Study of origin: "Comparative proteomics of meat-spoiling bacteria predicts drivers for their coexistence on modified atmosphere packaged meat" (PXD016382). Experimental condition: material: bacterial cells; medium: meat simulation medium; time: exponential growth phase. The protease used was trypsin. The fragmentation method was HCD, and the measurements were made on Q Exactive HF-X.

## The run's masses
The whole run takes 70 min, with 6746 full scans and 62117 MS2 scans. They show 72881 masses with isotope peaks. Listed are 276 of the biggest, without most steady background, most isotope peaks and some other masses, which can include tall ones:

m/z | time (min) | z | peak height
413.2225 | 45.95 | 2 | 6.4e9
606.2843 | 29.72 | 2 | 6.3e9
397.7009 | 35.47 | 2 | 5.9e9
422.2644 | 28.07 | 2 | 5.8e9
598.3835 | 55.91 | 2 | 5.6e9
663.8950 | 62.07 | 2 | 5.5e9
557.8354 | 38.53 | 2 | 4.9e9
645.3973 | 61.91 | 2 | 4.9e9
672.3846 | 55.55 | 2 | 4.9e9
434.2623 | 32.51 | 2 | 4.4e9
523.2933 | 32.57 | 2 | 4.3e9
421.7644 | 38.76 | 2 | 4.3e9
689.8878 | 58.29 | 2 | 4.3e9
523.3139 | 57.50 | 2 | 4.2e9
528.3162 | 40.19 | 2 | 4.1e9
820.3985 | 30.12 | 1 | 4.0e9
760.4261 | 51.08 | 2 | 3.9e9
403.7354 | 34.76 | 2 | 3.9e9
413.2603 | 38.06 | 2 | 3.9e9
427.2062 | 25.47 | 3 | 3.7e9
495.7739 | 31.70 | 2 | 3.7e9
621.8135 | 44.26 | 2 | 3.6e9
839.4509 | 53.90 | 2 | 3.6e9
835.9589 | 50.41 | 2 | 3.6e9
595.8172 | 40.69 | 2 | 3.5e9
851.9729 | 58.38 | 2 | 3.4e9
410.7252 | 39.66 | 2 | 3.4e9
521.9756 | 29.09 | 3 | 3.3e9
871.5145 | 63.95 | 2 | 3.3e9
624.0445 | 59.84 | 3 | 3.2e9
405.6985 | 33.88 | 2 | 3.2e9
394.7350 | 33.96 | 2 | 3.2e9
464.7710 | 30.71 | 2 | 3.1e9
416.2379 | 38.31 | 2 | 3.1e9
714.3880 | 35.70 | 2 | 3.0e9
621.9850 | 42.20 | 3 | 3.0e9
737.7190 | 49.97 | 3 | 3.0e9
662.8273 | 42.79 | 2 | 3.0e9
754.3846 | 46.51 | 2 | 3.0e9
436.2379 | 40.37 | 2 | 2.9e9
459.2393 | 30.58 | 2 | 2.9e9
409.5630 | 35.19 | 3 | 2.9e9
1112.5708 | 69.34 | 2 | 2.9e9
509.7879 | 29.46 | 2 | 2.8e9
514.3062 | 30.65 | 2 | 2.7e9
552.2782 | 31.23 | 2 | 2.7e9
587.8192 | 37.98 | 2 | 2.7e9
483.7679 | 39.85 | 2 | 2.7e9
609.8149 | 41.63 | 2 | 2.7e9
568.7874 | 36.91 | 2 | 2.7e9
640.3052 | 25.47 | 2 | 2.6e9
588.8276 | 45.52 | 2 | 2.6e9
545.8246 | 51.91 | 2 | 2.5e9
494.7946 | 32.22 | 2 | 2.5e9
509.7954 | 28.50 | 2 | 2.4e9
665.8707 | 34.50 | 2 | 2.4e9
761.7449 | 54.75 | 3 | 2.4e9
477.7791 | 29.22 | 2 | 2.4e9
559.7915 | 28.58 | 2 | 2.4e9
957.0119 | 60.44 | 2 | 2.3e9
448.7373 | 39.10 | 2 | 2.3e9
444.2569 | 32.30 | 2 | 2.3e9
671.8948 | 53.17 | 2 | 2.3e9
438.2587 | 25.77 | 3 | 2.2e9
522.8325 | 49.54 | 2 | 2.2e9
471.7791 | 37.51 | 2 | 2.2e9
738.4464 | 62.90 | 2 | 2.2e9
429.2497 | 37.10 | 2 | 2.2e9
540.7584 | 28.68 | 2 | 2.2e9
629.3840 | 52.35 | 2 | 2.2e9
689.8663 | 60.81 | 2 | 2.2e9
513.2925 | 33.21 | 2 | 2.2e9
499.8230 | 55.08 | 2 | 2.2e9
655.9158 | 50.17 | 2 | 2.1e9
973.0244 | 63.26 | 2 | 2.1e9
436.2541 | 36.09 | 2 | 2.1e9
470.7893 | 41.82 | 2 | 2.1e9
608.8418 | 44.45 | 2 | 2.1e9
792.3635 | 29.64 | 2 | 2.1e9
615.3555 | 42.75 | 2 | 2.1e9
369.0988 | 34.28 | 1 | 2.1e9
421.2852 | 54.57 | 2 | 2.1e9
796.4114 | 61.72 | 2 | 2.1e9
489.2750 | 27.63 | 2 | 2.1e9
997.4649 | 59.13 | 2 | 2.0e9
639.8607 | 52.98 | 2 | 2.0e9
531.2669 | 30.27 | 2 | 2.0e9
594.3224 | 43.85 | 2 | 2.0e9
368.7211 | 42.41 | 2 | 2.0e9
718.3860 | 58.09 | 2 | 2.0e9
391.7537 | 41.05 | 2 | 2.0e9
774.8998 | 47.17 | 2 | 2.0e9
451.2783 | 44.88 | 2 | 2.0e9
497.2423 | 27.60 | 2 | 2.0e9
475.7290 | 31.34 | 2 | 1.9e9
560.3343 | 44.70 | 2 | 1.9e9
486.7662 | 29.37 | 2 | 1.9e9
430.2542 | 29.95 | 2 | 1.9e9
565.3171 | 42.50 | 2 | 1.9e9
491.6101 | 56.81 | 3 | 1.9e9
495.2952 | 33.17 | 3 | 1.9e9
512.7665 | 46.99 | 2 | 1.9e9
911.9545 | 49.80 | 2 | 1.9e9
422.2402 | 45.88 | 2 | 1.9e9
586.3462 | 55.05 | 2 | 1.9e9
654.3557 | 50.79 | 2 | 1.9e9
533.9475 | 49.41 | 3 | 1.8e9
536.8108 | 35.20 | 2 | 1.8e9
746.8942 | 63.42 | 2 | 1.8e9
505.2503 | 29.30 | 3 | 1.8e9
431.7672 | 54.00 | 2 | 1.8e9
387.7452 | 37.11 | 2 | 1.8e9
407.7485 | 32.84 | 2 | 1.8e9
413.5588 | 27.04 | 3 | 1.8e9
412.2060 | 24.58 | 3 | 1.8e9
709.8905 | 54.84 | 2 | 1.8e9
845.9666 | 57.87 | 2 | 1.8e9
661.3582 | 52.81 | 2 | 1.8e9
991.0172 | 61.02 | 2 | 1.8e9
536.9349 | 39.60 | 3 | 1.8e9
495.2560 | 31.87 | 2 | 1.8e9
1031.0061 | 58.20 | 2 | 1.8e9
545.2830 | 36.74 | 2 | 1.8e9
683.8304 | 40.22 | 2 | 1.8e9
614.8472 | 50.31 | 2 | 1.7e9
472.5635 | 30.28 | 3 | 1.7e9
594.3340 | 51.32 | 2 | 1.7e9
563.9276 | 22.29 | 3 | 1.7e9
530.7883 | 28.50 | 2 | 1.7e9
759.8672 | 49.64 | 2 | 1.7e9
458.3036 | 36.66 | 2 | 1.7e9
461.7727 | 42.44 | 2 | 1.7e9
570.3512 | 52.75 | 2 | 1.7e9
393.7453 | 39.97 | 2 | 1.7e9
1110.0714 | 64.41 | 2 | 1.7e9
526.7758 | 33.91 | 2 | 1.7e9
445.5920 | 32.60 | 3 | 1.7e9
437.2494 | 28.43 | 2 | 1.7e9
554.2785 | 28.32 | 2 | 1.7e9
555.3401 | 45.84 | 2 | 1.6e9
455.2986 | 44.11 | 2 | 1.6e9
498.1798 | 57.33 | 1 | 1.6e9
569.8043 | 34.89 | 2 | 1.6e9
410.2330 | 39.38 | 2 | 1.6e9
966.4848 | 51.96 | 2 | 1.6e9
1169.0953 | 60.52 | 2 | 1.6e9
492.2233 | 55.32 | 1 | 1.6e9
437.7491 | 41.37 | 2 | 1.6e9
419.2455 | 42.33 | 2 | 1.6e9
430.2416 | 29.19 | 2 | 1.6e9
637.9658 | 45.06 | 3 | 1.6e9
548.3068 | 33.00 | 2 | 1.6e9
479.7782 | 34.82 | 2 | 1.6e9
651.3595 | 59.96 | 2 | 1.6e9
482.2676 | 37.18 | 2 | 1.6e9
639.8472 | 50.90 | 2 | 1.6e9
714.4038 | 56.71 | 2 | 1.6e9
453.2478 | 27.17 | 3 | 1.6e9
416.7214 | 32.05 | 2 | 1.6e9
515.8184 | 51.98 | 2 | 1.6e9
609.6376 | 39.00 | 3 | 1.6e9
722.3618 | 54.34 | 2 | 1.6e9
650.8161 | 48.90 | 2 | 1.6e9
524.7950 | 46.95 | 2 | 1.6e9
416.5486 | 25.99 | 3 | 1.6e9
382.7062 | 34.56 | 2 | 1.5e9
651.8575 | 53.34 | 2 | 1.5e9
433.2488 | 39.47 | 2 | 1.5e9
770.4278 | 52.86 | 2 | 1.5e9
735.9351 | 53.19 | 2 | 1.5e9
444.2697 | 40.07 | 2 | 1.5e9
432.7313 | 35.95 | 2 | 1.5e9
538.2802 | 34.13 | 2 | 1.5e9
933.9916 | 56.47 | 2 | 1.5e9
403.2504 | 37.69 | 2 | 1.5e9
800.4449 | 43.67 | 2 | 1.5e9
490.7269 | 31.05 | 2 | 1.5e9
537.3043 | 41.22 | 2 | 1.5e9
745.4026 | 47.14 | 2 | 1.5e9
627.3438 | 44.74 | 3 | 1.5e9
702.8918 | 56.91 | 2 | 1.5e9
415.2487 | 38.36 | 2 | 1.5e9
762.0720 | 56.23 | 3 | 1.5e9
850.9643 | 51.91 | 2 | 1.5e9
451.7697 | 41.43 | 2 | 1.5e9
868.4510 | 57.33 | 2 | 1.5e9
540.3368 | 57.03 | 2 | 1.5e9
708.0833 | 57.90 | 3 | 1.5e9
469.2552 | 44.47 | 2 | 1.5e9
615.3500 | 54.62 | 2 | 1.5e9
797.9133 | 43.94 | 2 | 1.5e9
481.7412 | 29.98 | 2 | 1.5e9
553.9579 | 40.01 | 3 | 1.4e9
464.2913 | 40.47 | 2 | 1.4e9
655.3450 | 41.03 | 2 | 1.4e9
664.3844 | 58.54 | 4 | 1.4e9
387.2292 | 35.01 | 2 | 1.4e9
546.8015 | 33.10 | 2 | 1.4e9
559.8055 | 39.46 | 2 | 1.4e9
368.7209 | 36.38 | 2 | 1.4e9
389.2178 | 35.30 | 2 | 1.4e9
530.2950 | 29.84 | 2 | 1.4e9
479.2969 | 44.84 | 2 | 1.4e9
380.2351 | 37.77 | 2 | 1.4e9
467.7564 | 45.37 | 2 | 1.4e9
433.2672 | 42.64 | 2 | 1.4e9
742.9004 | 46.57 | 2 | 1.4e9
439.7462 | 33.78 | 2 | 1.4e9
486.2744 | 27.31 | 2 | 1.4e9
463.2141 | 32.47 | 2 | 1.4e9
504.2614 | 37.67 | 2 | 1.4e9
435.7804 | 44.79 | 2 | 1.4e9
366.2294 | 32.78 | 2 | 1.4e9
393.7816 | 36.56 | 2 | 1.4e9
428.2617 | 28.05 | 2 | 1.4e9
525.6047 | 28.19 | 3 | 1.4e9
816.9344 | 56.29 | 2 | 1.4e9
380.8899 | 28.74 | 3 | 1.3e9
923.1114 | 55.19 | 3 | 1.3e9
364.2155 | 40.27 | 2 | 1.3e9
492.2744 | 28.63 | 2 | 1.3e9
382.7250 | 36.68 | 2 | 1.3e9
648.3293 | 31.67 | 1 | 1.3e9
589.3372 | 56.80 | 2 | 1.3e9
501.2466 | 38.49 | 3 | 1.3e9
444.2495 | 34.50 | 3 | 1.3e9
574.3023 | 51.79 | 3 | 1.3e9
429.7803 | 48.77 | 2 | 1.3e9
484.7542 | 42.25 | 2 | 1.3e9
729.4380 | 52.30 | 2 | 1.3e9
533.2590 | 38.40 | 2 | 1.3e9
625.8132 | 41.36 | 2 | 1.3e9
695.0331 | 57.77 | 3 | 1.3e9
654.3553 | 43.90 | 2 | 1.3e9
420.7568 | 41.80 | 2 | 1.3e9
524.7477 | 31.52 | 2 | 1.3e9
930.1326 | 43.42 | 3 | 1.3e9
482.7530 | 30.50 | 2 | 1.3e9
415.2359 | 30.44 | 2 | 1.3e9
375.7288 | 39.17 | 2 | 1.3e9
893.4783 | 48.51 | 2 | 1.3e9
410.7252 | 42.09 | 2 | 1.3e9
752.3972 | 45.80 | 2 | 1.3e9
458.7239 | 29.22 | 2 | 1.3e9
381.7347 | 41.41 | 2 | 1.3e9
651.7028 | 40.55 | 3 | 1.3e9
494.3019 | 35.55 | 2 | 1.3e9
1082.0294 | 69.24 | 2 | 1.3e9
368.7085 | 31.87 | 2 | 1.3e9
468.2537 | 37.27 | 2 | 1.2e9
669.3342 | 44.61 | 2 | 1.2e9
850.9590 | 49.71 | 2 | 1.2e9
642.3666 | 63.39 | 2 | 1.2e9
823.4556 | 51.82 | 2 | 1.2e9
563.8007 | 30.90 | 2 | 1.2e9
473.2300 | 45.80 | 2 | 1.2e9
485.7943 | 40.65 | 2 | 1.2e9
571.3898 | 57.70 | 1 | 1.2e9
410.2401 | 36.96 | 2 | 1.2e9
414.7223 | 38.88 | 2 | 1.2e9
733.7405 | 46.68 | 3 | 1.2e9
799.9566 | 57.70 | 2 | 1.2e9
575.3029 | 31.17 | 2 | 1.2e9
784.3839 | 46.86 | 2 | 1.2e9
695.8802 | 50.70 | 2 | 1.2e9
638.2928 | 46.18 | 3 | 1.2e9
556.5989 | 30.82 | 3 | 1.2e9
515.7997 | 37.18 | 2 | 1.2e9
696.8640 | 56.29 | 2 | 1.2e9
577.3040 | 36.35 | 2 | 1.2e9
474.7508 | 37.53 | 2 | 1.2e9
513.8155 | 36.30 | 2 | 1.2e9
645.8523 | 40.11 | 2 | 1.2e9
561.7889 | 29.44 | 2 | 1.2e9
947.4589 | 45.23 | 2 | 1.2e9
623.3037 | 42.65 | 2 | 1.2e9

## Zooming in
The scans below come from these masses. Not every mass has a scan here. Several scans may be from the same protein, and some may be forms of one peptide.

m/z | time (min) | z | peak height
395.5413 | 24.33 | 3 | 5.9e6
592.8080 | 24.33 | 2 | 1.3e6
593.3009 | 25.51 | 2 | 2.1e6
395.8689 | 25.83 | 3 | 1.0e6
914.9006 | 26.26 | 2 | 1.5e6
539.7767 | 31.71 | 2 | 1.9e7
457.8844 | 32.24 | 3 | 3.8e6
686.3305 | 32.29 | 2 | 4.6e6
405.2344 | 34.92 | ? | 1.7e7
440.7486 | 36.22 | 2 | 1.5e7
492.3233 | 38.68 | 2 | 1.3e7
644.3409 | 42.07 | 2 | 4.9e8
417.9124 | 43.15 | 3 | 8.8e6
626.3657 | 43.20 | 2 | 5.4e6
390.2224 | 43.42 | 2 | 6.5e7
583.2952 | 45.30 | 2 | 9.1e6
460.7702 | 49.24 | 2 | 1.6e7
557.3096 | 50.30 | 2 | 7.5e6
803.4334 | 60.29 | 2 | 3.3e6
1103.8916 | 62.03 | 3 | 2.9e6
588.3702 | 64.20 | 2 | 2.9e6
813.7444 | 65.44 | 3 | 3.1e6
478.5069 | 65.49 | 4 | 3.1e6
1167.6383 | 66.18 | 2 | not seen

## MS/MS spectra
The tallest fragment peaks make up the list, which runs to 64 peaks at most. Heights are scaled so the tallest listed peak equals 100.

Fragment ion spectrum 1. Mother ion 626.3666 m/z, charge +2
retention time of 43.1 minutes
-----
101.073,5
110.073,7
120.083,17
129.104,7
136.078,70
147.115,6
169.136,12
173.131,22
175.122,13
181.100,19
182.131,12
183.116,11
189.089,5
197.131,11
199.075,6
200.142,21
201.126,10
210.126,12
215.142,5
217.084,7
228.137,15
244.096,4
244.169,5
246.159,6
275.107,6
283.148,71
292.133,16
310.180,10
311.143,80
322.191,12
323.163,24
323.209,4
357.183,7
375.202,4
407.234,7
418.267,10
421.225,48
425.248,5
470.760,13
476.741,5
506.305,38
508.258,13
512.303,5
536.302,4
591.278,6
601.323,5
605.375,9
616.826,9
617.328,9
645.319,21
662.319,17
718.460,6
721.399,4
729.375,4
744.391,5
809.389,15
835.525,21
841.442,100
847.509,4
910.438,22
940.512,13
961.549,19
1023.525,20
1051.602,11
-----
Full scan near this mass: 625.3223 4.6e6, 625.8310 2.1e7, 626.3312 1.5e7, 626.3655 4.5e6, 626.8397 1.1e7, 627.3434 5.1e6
Best match: SISEPLLISHR, 90%
From: GP-PDE domain-containing protein (CKN69_04095, A0A7Z8D105)
Annotated peaks:
y1 175.122
y4 512.303
y7 835.525
y7^2+ 418.267
y9 1051.602
b2 201.126
b2-18 183.116
a2 173.131
imm H 110.073
Further peaks fit a co-eluting peptide: QVITFATDEAR (2+), giving b2 228.137, y2 246.159, y3 375.202, y5 591.278, y6 662.319, y7 809.389, y8 910.438, y9 1023.525

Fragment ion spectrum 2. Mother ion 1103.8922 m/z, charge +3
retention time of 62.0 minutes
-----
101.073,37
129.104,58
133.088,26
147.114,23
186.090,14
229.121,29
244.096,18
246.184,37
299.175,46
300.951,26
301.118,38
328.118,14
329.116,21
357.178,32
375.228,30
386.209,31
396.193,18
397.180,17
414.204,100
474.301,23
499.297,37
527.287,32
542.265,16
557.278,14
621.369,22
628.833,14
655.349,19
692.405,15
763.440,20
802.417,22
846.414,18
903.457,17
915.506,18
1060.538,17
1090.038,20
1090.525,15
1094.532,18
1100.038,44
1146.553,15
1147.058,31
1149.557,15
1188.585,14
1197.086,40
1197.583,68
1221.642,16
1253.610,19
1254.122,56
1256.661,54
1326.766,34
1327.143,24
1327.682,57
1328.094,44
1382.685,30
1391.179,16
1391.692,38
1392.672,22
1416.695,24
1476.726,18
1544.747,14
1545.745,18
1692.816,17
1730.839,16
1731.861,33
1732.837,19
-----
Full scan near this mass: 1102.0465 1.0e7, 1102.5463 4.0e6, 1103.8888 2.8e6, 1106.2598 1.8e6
Best match: IDQGIQFLTNNMQLFQC[Carbamidomethyl]PVC[Carbamidomethyl]HAAFVEVK selected as M+2, 95%
From: 50S rRNA methyltransferase (CKN69_08565, A0A7Z8CY20)
Annotated peaks:
y1 147.114
y2 246.184
y3 375.228
y4 474.301
y5 621.369
y6 692.405
y7 763.440
y9 1060.538
y11 1256.661
y11^2+ 628.833
y12 1416.695
y13 1544.747
y14^2+ 846.414
y19^2+ 1146.553
y20^2+ 1197.086
y21^2+ 1253.610
y22^2+ 1327.143
y23^2+ 1391.179
b2 229.121
b3 357.178
b4 414.204
b5 527.287
b6 655.349
b7 802.417
b8 915.506
y1-18 129.104
y23-17^2+ 1382.685
b4-18 396.193
b4-17 397.180
a4 386.209
a5 499.297
QGI internal 299.175
DQG internal 301.118
imm Q 101.073
y19^2+ isotope 1147.058
y20^2+ isotope 1197.583
y21^2+ isotope 1254.122
y23^2+ isotope 1391.692
y13 isotope 1545.745

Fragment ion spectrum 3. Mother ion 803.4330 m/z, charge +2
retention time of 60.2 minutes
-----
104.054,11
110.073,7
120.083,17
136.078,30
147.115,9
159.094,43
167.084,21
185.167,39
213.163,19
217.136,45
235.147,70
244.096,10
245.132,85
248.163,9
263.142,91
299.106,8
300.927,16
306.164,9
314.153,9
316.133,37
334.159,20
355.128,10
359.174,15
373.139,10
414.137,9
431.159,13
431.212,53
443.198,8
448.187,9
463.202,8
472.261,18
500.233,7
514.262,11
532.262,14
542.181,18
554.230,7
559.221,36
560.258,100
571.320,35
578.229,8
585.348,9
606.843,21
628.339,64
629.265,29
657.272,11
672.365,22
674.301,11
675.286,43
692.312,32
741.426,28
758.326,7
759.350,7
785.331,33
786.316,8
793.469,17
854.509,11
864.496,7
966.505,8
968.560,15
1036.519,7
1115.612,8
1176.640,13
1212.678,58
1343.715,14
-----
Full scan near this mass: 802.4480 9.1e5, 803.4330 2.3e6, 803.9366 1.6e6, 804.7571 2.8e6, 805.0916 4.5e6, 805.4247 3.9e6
Best match: YVMPFNLIGPPETK, 99%
From: GP-PDE domain-containing protein (CKN69_04095, A0A7Z8D105)
Annotated peaks:
y1 147.115
y2 248.163
y5 571.320
y6 628.339
y7 741.426
y8 854.509
y9 968.560
y10 1115.612
y11 1212.678
y11^2+ 606.843
y12 1343.715
y12^2+ 672.365
b2 263.142
b2-18 245.132
a2 235.147
PFN internal 359.174
PFNL internal 472.261
PFNLI internal 585.348
imm M 104.054
imm F 120.083
imm Y 136.078

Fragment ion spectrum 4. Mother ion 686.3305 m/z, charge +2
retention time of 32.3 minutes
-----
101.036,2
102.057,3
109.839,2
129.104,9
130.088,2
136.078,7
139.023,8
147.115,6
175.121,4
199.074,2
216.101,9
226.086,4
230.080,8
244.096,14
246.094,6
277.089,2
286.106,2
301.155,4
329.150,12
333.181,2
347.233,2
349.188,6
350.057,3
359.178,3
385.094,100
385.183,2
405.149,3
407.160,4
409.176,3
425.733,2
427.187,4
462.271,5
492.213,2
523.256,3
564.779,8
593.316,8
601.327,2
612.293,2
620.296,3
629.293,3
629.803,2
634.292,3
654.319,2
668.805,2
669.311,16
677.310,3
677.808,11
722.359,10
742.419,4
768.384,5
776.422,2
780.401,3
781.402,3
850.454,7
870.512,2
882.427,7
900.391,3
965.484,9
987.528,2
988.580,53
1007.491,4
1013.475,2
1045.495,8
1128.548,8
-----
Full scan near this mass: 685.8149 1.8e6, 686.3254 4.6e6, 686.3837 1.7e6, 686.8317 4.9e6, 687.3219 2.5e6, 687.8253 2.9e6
Best match: NEYDKEMLSSR, 90%
From: 50S rRNA methyltransferase (CKN69_08565, A0A7Z8CY20)
Annotated peaks:
y1 175.121
y3 349.188
y4 462.271
y5 593.316
y6 722.359
y7 850.454
y7^2+ 425.733
y8 965.484
y9 1128.548
y9^2+ 564.779
y10^2+ 629.293
b2 244.096
b3 407.160
y10-18^2+ 620.296
b2-18 226.086
a2 216.101
p-18^2+ 677.310
p-17^2+ 677.808
imm E 102.057
imm Y 136.078

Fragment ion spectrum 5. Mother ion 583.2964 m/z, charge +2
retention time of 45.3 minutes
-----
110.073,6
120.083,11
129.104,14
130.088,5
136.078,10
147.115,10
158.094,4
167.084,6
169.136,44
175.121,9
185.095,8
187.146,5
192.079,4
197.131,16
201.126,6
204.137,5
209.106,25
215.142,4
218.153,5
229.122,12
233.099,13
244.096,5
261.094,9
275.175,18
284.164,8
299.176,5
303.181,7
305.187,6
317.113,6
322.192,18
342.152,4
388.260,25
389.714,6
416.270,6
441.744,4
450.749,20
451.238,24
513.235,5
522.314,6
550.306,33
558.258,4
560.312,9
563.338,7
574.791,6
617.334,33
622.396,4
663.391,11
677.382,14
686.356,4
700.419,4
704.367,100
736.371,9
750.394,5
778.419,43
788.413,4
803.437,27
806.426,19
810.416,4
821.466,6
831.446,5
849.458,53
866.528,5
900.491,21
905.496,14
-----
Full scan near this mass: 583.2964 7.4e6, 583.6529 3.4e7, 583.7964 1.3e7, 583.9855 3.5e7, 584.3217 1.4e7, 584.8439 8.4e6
Best match: EMVENFIQR, 90%
From: GP-PDE domain-containing protein (CKN69_04095, A0A7Z8D105)
Annotated peaks:
y1 175.121
y2 303.181
y3 416.270
y4 563.338
y5 677.382
y6 806.426
y7 905.496
b2 261.094
y1-17 158.094
y6-18 788.413
b3-18 342.152
a2 233.099
imm F 120.083

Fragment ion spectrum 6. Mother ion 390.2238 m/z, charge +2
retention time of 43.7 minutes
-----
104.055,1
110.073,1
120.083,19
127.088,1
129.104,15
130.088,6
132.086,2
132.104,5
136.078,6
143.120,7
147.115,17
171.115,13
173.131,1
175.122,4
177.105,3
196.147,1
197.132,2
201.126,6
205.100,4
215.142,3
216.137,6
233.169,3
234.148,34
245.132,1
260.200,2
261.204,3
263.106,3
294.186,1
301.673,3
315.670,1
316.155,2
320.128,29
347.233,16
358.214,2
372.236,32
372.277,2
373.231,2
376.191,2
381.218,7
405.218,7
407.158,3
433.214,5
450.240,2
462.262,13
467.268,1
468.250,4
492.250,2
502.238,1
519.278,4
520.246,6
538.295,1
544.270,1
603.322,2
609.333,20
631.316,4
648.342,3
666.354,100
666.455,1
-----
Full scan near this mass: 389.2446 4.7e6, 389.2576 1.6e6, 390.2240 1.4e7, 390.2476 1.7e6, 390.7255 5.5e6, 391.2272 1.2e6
Best match: IGFDISK, 99%
From: 50S rRNA methyltransferase (CKN69_08565, A0A7Z8CY20)
Annotated peaks:
y1 147.115
y2 234.148
y3 347.233
y4 462.262
y5 609.333
y6 666.354
b2 171.115
b4 433.214
y1-18 129.104
y1-17 130.088
y2-18 216.137
y6-18 648.342
a2 143.120
a4 405.218
p-18^2+ 381.218
IS-28 internal 173.131
GF-28 internal 177.105
IS internal 201.126
GF internal 205.100
FD internal 263.106
DIS internal 316.155
GFD internal 320.128
FDI internal 376.191
imm F 120.083

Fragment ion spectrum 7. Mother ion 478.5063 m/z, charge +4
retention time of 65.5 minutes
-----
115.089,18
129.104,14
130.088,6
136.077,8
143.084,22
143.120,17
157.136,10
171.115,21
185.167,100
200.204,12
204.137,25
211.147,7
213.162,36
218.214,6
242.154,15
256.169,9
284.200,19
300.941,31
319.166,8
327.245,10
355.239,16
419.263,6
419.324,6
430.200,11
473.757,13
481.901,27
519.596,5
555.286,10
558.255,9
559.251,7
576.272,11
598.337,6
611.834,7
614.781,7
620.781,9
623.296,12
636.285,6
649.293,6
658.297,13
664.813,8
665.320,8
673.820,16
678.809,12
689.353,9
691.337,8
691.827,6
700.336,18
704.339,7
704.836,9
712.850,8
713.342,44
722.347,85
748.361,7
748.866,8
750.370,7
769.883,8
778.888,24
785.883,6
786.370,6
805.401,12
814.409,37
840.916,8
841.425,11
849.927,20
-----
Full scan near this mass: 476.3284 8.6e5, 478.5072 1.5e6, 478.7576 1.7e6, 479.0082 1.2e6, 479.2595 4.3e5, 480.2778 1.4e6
Best match: no confident match

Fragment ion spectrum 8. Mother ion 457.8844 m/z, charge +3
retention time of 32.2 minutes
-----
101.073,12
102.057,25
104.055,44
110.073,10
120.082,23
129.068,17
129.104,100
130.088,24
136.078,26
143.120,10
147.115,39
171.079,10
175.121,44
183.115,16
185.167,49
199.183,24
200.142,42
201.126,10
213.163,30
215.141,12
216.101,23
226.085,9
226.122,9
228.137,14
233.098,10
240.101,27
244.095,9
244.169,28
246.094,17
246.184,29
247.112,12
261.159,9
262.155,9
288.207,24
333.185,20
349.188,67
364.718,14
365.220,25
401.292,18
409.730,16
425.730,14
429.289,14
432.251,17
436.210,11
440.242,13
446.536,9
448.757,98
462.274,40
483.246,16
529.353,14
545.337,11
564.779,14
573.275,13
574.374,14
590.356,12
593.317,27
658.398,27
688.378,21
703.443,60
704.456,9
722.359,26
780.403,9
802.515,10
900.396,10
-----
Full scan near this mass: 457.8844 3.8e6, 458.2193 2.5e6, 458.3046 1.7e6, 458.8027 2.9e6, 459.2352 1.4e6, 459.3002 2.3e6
The same neutral mass as scan 4, at another charge and at about the same time. Recurring here: that scan's b2, y1, y3, y4, y5, y6, y7^2+ and y9^2+.
Best match: NEYDKEMLSSR, 99%
From: 50S rRNA methyltransferase (CKN69_08565, A0A7Z8CY20)
Annotated peaks:
y1 175.121
y2 262.155
y3 349.188
y4 462.274
y5 593.317
y6 722.359
y7^2+ 425.730
y8^2+ 483.246
y9^2+ 564.779
b2 244.095
b2-18 226.085
a2 216.101
imm E 102.057
imm M 104.055
imm Y 136.078

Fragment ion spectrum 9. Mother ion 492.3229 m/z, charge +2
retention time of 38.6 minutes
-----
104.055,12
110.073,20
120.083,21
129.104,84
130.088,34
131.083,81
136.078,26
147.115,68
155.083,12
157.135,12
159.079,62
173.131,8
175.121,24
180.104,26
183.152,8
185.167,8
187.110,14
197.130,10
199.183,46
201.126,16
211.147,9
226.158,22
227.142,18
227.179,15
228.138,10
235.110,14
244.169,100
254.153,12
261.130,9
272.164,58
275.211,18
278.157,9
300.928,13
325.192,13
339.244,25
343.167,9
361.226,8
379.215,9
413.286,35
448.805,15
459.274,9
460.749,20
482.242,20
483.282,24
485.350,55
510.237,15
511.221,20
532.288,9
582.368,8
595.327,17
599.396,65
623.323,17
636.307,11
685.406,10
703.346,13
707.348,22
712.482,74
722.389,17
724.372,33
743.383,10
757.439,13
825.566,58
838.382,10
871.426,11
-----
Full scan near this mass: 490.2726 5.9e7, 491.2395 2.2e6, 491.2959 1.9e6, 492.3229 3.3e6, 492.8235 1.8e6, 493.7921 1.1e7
Best match: SALLNPLKK, 99%
From: 50S rRNA methyltransferase (CKN69_08565, A0A7Z8CY20)
Annotated peaks:
y1 147.115
y2 275.211
y4 485.350
y5 599.396
y6 712.482
y7 825.566
y7^2+ 413.286
y8^2+ 448.805
b2 159.079
b3 272.164
y1-18 129.104
y1-17 130.088
y5-17 582.368
b3-18 254.153
a2 131.083
a3 244.169
PL-28 internal 183.152
LL-28 internal 199.183
PL internal 211.147
LL internal 227.179
LN internal 228.138
LNP internal 325.192
PLK internal 339.244

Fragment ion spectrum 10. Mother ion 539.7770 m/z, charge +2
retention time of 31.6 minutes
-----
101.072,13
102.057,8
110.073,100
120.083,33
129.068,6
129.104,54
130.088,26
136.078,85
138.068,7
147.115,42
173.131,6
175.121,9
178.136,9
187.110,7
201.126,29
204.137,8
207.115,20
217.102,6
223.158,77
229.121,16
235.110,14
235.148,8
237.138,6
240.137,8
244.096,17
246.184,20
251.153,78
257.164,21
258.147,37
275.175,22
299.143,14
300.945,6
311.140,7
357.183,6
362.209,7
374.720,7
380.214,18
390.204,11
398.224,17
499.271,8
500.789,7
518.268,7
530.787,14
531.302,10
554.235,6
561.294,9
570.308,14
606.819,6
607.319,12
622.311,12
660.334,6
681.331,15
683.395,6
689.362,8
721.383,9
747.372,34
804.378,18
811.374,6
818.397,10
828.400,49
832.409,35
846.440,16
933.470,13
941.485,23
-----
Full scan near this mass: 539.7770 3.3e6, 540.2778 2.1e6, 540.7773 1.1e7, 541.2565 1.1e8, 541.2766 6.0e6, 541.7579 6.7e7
Best match: HLFYQDQK, 99%
From: 50S rRNA methyltransferase (CKN69_08565, A0A7Z8CY20)
Annotated peaks:
y1 147.115
y2 275.175
y3 390.204
y4 518.268
y5 681.331
y6 828.400
y7 941.485
b2 251.153
b3 398.224
b4 561.294
b6 804.378
y1-18 129.104
y1-17 130.088
y2-18 257.164
y2-17 258.147
y6-17 811.374
b3-18 380.214
a2 223.158
QD internal 244.096
FYQD internal 554.235
imm Q 101.072
imm H 110.073
imm F 120.083
imm Y 136.078

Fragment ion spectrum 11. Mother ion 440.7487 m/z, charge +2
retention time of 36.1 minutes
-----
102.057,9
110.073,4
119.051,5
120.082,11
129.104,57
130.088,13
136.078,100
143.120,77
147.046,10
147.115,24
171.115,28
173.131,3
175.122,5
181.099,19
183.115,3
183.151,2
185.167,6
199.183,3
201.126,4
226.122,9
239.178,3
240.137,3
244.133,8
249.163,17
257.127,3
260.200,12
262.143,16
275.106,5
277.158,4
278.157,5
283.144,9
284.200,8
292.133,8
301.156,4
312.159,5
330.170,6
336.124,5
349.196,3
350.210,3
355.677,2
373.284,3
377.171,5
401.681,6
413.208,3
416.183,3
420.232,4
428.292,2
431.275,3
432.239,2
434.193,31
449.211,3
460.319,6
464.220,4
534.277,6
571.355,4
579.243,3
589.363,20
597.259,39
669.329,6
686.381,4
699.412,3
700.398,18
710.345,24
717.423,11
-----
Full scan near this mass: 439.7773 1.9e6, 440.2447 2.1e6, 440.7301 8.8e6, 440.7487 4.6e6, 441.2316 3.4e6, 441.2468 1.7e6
Best match: YQESILK, 99%
From: GP-PDE domain-containing protein (CKN69_04095, A0A7Z8D105)
Annotated peaks:
y1 147.115
y2 260.200
y3 373.284
y4 460.319
y5 589.363
y6 717.423
b2 292.133
y1-18 129.104
y1-17 130.088
y5-18 571.355
y6-18 699.412
y6-17 700.398
y6-18^2+ 350.210
b2-17 275.106
p-17^2+ 432.239
ESI-18 internal 312.159
ESI internal 330.170
imm E 102.057
imm Y 136.078
Further peaks fit a co-eluting peptide: GILYGDKD (2+), giving b2 171.115, y2 262.143, b3 284.200, y3 377.171, y4 434.193, y5 597.259, y6 710.345

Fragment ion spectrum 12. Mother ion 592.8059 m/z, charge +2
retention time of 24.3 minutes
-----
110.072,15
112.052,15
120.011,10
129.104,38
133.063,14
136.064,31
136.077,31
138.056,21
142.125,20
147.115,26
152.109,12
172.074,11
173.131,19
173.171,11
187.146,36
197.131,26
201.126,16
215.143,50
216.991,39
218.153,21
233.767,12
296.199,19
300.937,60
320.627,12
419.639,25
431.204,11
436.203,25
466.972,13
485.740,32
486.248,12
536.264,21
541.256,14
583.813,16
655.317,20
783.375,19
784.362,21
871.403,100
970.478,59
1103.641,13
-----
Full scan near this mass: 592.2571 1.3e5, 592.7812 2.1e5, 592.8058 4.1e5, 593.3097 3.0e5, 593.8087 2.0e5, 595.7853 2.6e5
Best match: LTVSENGHEAK, 99%
From: GP-PDE domain-containing protein (CKN69_04095, A0A7Z8D105)
Annotated peaks:
y1 147.115
y2 218.153
y6 655.317
y7 784.362
y8 871.403
y8^2+ 436.203
y9 970.478
y9^2+ 485.740
y10^2+ 536.264
b2 215.143
y1-18 129.104
y2-17 201.126
b2-18 197.131
b3-18 296.199
a2 187.146
p-18^2+ 583.813
NG internal 172.074
imm H 110.072

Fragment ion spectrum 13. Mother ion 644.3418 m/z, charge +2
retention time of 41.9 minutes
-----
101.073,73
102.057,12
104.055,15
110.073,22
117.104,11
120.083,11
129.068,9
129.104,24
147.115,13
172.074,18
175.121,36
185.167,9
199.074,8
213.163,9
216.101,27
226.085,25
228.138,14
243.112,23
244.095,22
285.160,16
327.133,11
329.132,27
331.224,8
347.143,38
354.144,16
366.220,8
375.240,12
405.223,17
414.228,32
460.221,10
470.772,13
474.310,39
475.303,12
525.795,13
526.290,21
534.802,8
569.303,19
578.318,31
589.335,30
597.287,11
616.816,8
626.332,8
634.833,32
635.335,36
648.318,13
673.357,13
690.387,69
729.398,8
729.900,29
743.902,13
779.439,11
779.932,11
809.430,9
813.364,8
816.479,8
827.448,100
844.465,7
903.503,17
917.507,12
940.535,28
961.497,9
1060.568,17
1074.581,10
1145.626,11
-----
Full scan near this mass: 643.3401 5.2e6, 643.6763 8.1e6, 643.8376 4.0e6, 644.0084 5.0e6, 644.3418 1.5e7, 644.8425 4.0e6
Best match: NGAQNTIEALEK, 25%; or something else, 75%
From: GP-PDE domain-containing protein (CKN69_04095, A0A7Z8D105), if the peptide is right
Annotated peaks:
y1 147.115
y8 917.507
b2 172.074
b3 243.112
b3-17 226.085
b4-17 354.144
p-18^2+ 635.335

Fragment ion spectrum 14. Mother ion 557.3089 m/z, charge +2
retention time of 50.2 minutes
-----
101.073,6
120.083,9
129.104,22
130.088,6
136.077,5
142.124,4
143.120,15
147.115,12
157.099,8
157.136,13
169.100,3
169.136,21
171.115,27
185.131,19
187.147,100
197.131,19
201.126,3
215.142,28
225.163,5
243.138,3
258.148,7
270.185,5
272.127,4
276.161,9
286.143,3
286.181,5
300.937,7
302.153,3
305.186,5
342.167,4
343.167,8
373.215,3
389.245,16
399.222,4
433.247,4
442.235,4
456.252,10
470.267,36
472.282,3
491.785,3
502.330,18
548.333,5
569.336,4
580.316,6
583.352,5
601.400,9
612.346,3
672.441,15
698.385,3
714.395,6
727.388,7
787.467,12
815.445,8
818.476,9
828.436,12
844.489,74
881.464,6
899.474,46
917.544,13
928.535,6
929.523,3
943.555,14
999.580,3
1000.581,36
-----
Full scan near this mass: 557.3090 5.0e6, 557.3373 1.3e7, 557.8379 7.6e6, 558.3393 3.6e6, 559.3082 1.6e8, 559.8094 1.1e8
Best match: TIATFFQSAK, 99%
From: GP-PDE domain-containing protein (CKN69_04095, A0A7Z8D105)
Annotated peaks:
y1 147.115
y3 305.186
y4 433.247
y5 580.316
y6 727.388
y7 828.436
y8 899.474
b2 215.142
b3 286.181
y1-18 129.104
y1-17 130.088
y2-17 201.126
y8-18 881.464
b2-18 197.131
a2 187.147
imm Q 101.073
imm F 120.083
Further peaks fit a co-eluting peptide: LGVGDAVLLEK (2+), giving b2 171.115, b3 270.185, y2 276.161, y3 389.245, b5 442.235, y4 502.330, y5 601.400, b7 612.346, y6 672.441, y7 787.467, y8 844.489, y9 943.555, y10 1000.581

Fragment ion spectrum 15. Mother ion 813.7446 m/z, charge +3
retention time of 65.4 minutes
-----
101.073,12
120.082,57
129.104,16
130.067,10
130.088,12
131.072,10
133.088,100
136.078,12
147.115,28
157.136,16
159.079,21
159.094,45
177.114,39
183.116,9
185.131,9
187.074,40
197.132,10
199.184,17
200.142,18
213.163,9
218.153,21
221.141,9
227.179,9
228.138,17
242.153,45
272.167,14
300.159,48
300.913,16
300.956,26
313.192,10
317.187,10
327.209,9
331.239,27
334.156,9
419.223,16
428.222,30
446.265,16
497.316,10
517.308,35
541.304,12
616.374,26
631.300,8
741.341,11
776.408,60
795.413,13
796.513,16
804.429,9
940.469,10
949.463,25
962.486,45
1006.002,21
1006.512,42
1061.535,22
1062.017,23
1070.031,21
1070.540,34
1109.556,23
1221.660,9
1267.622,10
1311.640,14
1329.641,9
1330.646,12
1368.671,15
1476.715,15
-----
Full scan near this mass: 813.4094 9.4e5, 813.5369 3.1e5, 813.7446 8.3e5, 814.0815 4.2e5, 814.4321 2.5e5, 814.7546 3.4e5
Best match: DAIQLASSHFTSAFWC[Carbamidomethyl]VADLAK selected as M+1, 99%
From: 50S rRNA methyltransferase (CKN69_08565, A0A7Z8CY20)
Annotated peaks:
y1 147.115
y2 218.153
y3 331.239
y4 446.265
y5 517.308
y6 616.374
y7 776.408
y8 962.486
y9 1109.556
y11 1267.622
y12 1368.671
y17^2+ 949.463
y18^2+ 1006.002
y19^2+ 1070.031
b2 187.074
b3 300.159
b4 428.222
b5 541.304
b10 1070.540
b13 1329.641
b14 1476.715
y1-18 129.104
y1-17 130.088
y2-18 200.142
y17-18^2+ 940.469
y19-17^2+ 1061.535
b13-18 1311.640
a2 159.079
a3 272.167
AI-28 internal 157.136
AI internal 185.131
IQ internal 242.153
AIQ internal 313.192
FW internal 334.156
imm Q 101.073
imm F 120.082
imm W 159.094
y18^2+ isotope 1006.512
b13 isotope 1330.646

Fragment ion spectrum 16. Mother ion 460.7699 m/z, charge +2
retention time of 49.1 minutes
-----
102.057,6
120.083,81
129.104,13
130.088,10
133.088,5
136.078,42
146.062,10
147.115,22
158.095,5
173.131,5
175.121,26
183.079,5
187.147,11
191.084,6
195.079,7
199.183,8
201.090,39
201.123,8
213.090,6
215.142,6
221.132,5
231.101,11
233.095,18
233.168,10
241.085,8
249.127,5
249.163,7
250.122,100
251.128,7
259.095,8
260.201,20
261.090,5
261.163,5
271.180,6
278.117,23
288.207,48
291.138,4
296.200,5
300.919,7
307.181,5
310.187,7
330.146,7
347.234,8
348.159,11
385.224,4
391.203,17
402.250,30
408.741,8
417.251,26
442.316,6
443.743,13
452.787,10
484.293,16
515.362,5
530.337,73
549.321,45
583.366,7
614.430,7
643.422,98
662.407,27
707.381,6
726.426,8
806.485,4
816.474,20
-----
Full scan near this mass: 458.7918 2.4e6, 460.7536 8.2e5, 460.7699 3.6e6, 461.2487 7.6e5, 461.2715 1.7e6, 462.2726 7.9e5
Best match: NYLIELR, 99%
From: 50S rRNA methyltransferase (CKN69_08565, A0A7Z8CY20)
Annotated peaks:
y1 175.121
y2 288.207
y3 417.251
y4 530.337
y5 643.422
y6 806.485
b2 278.117
b3 391.203
y1-17 158.095
y2-17 271.180
b2-17 261.090
a2 250.122
imm E 102.057
imm Y 136.078

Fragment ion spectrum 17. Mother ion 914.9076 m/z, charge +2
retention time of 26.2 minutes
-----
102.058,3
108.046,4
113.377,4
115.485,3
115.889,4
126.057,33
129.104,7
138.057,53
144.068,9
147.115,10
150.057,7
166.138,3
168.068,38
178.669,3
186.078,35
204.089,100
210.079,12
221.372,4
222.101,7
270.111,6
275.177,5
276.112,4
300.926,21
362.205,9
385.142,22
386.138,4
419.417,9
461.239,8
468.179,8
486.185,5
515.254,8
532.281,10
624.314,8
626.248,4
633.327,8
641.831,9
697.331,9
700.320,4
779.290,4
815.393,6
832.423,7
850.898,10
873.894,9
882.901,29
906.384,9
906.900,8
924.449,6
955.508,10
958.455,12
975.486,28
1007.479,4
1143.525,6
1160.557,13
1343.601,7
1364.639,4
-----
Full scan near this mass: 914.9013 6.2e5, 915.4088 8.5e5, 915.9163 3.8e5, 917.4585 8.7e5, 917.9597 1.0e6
Best match: no reliable match

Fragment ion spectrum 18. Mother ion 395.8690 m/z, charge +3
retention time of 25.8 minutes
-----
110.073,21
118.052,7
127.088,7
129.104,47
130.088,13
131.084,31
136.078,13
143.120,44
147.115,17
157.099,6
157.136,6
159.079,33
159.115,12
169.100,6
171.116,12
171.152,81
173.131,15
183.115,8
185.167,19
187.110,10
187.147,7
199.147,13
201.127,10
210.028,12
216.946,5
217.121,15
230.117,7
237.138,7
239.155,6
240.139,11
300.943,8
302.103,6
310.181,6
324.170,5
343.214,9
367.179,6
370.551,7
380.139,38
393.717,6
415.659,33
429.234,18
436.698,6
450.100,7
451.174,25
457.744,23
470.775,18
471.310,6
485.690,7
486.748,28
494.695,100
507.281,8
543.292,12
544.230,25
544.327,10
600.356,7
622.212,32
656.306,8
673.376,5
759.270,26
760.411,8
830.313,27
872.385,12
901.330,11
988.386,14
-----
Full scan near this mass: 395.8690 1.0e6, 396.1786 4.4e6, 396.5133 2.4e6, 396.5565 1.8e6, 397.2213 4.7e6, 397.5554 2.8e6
Best match: no reliable match

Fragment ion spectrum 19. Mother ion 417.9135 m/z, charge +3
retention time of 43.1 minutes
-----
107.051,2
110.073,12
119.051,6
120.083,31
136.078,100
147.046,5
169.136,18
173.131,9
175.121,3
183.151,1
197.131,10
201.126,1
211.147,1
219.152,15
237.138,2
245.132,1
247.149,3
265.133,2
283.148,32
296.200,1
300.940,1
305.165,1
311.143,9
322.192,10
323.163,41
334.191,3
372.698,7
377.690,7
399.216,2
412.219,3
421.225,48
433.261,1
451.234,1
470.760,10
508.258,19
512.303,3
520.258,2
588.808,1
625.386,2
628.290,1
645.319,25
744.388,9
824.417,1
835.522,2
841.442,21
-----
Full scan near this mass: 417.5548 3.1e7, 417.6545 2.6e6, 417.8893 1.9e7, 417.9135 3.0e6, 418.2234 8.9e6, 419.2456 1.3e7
The same neutral mass as scan 1, in a different charge state and at about the same time. Shared peaks include that scan's b2, y1, y4 and y7.
Best match: SISEPLLISHR, 90%
From: GP-PDE domain-containing protein (CKN69_04095, A0A7Z8D105)
Annotated peaks:
y1 175.121
y3 399.216
y4 512.303
y5 625.386
y7 835.522
b2 201.126
a2 173.131
imm H 110.073
Further peaks fit a co-eluting peptide: YFVPVHGEFR (3+), giving b2 311.143, y2 322.192, y3 451.234, y4 508.258, y5 645.319, y6 744.388, y7 841.442

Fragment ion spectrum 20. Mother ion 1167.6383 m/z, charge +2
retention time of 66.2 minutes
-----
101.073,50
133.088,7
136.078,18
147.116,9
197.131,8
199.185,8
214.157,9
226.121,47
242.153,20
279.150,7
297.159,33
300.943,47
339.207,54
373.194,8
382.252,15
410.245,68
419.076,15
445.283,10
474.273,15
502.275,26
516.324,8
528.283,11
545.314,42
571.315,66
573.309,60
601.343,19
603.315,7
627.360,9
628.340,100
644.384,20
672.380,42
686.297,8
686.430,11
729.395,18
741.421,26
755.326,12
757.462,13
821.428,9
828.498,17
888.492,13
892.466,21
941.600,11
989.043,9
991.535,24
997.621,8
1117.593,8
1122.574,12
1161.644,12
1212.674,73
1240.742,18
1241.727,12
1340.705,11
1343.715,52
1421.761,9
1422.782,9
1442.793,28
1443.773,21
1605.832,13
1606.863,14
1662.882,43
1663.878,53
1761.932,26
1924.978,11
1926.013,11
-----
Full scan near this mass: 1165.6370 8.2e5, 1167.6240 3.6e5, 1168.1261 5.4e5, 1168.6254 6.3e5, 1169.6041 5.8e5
Against scan 3, the neutral mass is about 728.41 Da heavier. Shared peaks include that scan's y1, y5, y6, y7, y11 and y12. Shifted by that mass: scan 3's b2 to 991.535 (b9 here).
Best match: APQLYVGYVMPFNLIGPPETK, 90%
From: GP-PDE domain-containing protein (CKN69_04095, A0A7Z8D105)
Annotated peaks:
y1 147.116
y5 571.315
y6 628.340
y7 741.421
y11 1212.674
y12 1343.715
y13 1442.793
y14 1605.832
y15 1662.882
y16 1761.932
b3 297.159
b4 410.245
b5 573.309
b6 672.380
b7 729.395
b8 892.466
b9 991.535
b10 1122.574
b3-18 279.150
a5 545.314
a6 644.384
QL-28 internal 214.157
PQ internal 226.121
QL internal 242.153
PQL internal 339.207
PQLY internal 502.275
PQLYV internal 601.343
imm Q 101.073
imm Y 136.078
y15 isotope 1663.878

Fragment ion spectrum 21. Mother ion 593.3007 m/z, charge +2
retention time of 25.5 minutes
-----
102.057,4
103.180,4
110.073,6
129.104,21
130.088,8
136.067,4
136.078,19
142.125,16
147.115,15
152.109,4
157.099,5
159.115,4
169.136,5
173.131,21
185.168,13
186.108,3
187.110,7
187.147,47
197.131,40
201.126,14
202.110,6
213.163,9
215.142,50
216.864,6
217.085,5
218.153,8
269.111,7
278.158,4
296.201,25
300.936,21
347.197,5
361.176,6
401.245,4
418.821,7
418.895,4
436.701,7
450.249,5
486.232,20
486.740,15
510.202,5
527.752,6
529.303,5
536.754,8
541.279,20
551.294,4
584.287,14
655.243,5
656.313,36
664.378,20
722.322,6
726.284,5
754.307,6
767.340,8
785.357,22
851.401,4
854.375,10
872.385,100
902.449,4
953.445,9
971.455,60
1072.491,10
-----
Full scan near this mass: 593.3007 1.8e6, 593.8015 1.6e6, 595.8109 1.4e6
Compared with scan 12, this peptide measures about 0.99 Da heavier. The peaks in common include that scan's b2, y1 and y2. Shifted by that mass, divided by the ion's charge: that scan's y6 to 656.313, y7 to 785.357, y8 to 872.385, y8^2+ to 436.701, y9 to 971.455.
Best match: LTVSEN[Deamidated]GHEAK, 99%
From: GP-PDE domain-containing protein (CKN69_04095, A0A7Z8D105)
Annotated peaks:
y1 147.115
y2 218.153
y3 347.197
y5 541.279
y6 656.313
y7 785.357
y8 872.385
y8^2+ 436.701
y9 971.455
y9^2+ 486.232
y10^2+ 536.754
b2 215.142
b4 401.245
y1-18 129.104
y1-17 130.088
y2-17 201.126
y7-18 767.340
y8-18 854.375
y9-18 953.445
y10-18^2+ 527.752
b2-18 197.131
b3-18 296.201
a2 187.147
VS-28 internal 159.115
VS internal 187.110
SE internal 217.085
imm E 102.057
imm H 110.073

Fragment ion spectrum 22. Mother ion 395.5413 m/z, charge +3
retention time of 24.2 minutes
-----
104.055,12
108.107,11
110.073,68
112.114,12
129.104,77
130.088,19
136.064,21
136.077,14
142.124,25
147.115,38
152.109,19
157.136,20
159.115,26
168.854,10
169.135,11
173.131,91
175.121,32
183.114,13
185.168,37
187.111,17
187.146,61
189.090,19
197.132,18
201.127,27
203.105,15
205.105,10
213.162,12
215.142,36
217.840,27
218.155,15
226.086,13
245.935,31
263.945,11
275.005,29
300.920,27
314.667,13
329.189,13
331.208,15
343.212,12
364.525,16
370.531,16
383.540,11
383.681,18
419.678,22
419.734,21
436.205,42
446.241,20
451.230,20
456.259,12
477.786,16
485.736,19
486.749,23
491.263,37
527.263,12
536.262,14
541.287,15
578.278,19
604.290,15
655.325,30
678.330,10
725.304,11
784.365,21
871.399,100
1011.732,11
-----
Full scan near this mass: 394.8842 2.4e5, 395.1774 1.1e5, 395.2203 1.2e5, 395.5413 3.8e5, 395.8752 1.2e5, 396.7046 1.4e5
Same neutral mass as scan 12, at another charge and at about the same time. Recurring here: that scan's y1, y2, y6, y7, y8, y8^2+, y9^2+ and y10^2+.
Best match: LTVSENGHEAK, 99%
From: GP-PDE domain-containing protein (CKN69_04095, A0A7Z8D105)
Annotated peaks:
y1 147.115
y2 218.155
y5 541.287
y6 655.325
y7 784.365
y8 871.399
y8^2+ 436.205
y9^2+ 485.736
y10^2+ 536.262
b2 215.142
y1-18 129.104
y1-17 130.088
y2-17 201.127
y3-18 329.189
y7-18^2+ 383.681
y10-18^2+ 527.263
b2-18 197.132
a2 187.146
imm H 110.073

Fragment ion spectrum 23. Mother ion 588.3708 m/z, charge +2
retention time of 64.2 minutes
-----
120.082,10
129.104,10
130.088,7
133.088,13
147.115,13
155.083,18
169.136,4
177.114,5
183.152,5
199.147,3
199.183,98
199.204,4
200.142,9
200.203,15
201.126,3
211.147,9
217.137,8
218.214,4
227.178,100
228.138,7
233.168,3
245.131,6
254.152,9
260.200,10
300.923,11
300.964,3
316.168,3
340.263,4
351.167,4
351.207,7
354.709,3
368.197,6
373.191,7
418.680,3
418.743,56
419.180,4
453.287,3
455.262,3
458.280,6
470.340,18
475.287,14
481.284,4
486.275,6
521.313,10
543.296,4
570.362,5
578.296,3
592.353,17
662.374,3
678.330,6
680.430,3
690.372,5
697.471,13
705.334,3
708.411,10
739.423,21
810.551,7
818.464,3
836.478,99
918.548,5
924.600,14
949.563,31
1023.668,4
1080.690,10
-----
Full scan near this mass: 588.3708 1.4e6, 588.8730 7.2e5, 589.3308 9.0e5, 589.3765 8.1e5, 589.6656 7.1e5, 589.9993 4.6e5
Best match: LILPFAGIGFK, 99%
From: GP-PDE domain-containing protein (CKN69_04095, A0A7Z8D105)
Annotated peaks:
y1 147.115
y3 351.207
y5 521.313
y6 592.353
y7 739.423
y8 836.478
y8^2+ 418.743
y9 949.563
y9^2+ 475.287
b2 227.178
b3 340.263
y1-18 129.104
y1-17 130.088
a2 199.183
LP-28 internal 183.152
LP internal 211.147
PF-28 internal 217.137
GIG internal 228.138
PF internal 245.131
PFA internal 316.168
PFAG internal 373.191
PFAGI internal 486.275
PFAGIG internal 543.296
imm F 120.082

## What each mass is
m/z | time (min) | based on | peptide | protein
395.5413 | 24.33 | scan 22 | LTVSENGHEAK | GP-PDE domain-containing protein (A0A7Z8D105)
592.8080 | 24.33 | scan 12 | LTVSENGHEAK | GP-PDE domain-containing protein (A0A7Z8D105)
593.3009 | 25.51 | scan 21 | LTVSEN[Deamidated]GHEAK | GP-PDE domain-containing protein (A0A7Z8D105)
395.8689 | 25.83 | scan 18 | no label | -
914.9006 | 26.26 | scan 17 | no label | -
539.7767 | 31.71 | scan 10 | HLFYQDQK | 50S rRNA methyltransferase (A0A7Z8CY20)
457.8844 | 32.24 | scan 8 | NEYDKEMLSSR | 50S rRNA methyltransferase (A0A7Z8CY20)
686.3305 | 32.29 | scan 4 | NEYDKEMLSSR | 50S rRNA methyltransferase (A0A7Z8CY20)
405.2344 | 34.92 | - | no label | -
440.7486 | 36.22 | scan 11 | YQESILK | GP-PDE domain-containing protein (A0A7Z8D105)
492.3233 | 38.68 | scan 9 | SALLNPLKK | 50S rRNA methyltransferase (A0A7Z8CY20)
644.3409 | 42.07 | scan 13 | NGAQNTIEALEK (only a guess) | GP-PDE domain-containing protein (A0A7Z8D105), if the peptide is right
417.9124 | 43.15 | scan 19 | SISEPLLISHR | GP-PDE domain-containing protein (A0A7Z8D105)
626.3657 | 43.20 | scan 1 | SISEPLLISHR | GP-PDE domain-containing protein (A0A7Z8D105)
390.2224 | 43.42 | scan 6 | IGFDISK | 50S rRNA methyltransferase (A0A7Z8CY20)
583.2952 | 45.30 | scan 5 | EMVENFIQR | GP-PDE domain-containing protein (A0A7Z8D105)
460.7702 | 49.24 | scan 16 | NYLIELR | 50S rRNA methyltransferase (A0A7Z8CY20)
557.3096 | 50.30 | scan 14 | TIATFFQSAK | GP-PDE domain-containing protein (A0A7Z8D105)
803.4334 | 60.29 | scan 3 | YVMPFNLIGPPETK | GP-PDE domain-containing protein (A0A7Z8D105)
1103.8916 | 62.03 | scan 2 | IDQGIQFLTNNMQLFQC[Carbamidomethyl]PVC[Carbamidomethyl]HAAFVEVK selected as M+2 | 50S rRNA methyltransferase (A0A7Z8CY20)
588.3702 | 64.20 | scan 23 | LILPFAGIGFK | GP-PDE domain-containing protein (A0A7Z8D105)
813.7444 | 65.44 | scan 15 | DAIQLASSHFTSAFWC[Carbamidomethyl]VADLAK selected as M+1 | 50S rRNA methyltransferase (A0A7Z8CY20)
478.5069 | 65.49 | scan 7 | no label | -
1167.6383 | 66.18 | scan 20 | APQLYVGYVMPFNLIGPPETK | GP-PDE domain-containing protein (A0A7Z8D105)

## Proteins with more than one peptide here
- Scans 1, 3, 5, 11, 12, 14, 19, 20, 21, 22 and 23: 8 peptides of GP-PDE domain-containing protein (CKN69_04095, A0A7Z8D105). These scans cover residues 10-19, 136-146, 348-358, 425-435, 466-481 and 501-521 of its 604 residues. Scan 13 may belong here too.
- Scans 2, 4, 6, 8, 9, 10, 15 and 16: 7 peptides of 50S rRNA methyltransferase (CKN69_08565, A0A7Z8CY20). These scans cover residues 4-31, 60-70, 122-150, 191-205 and 262-270 of its 285 residues.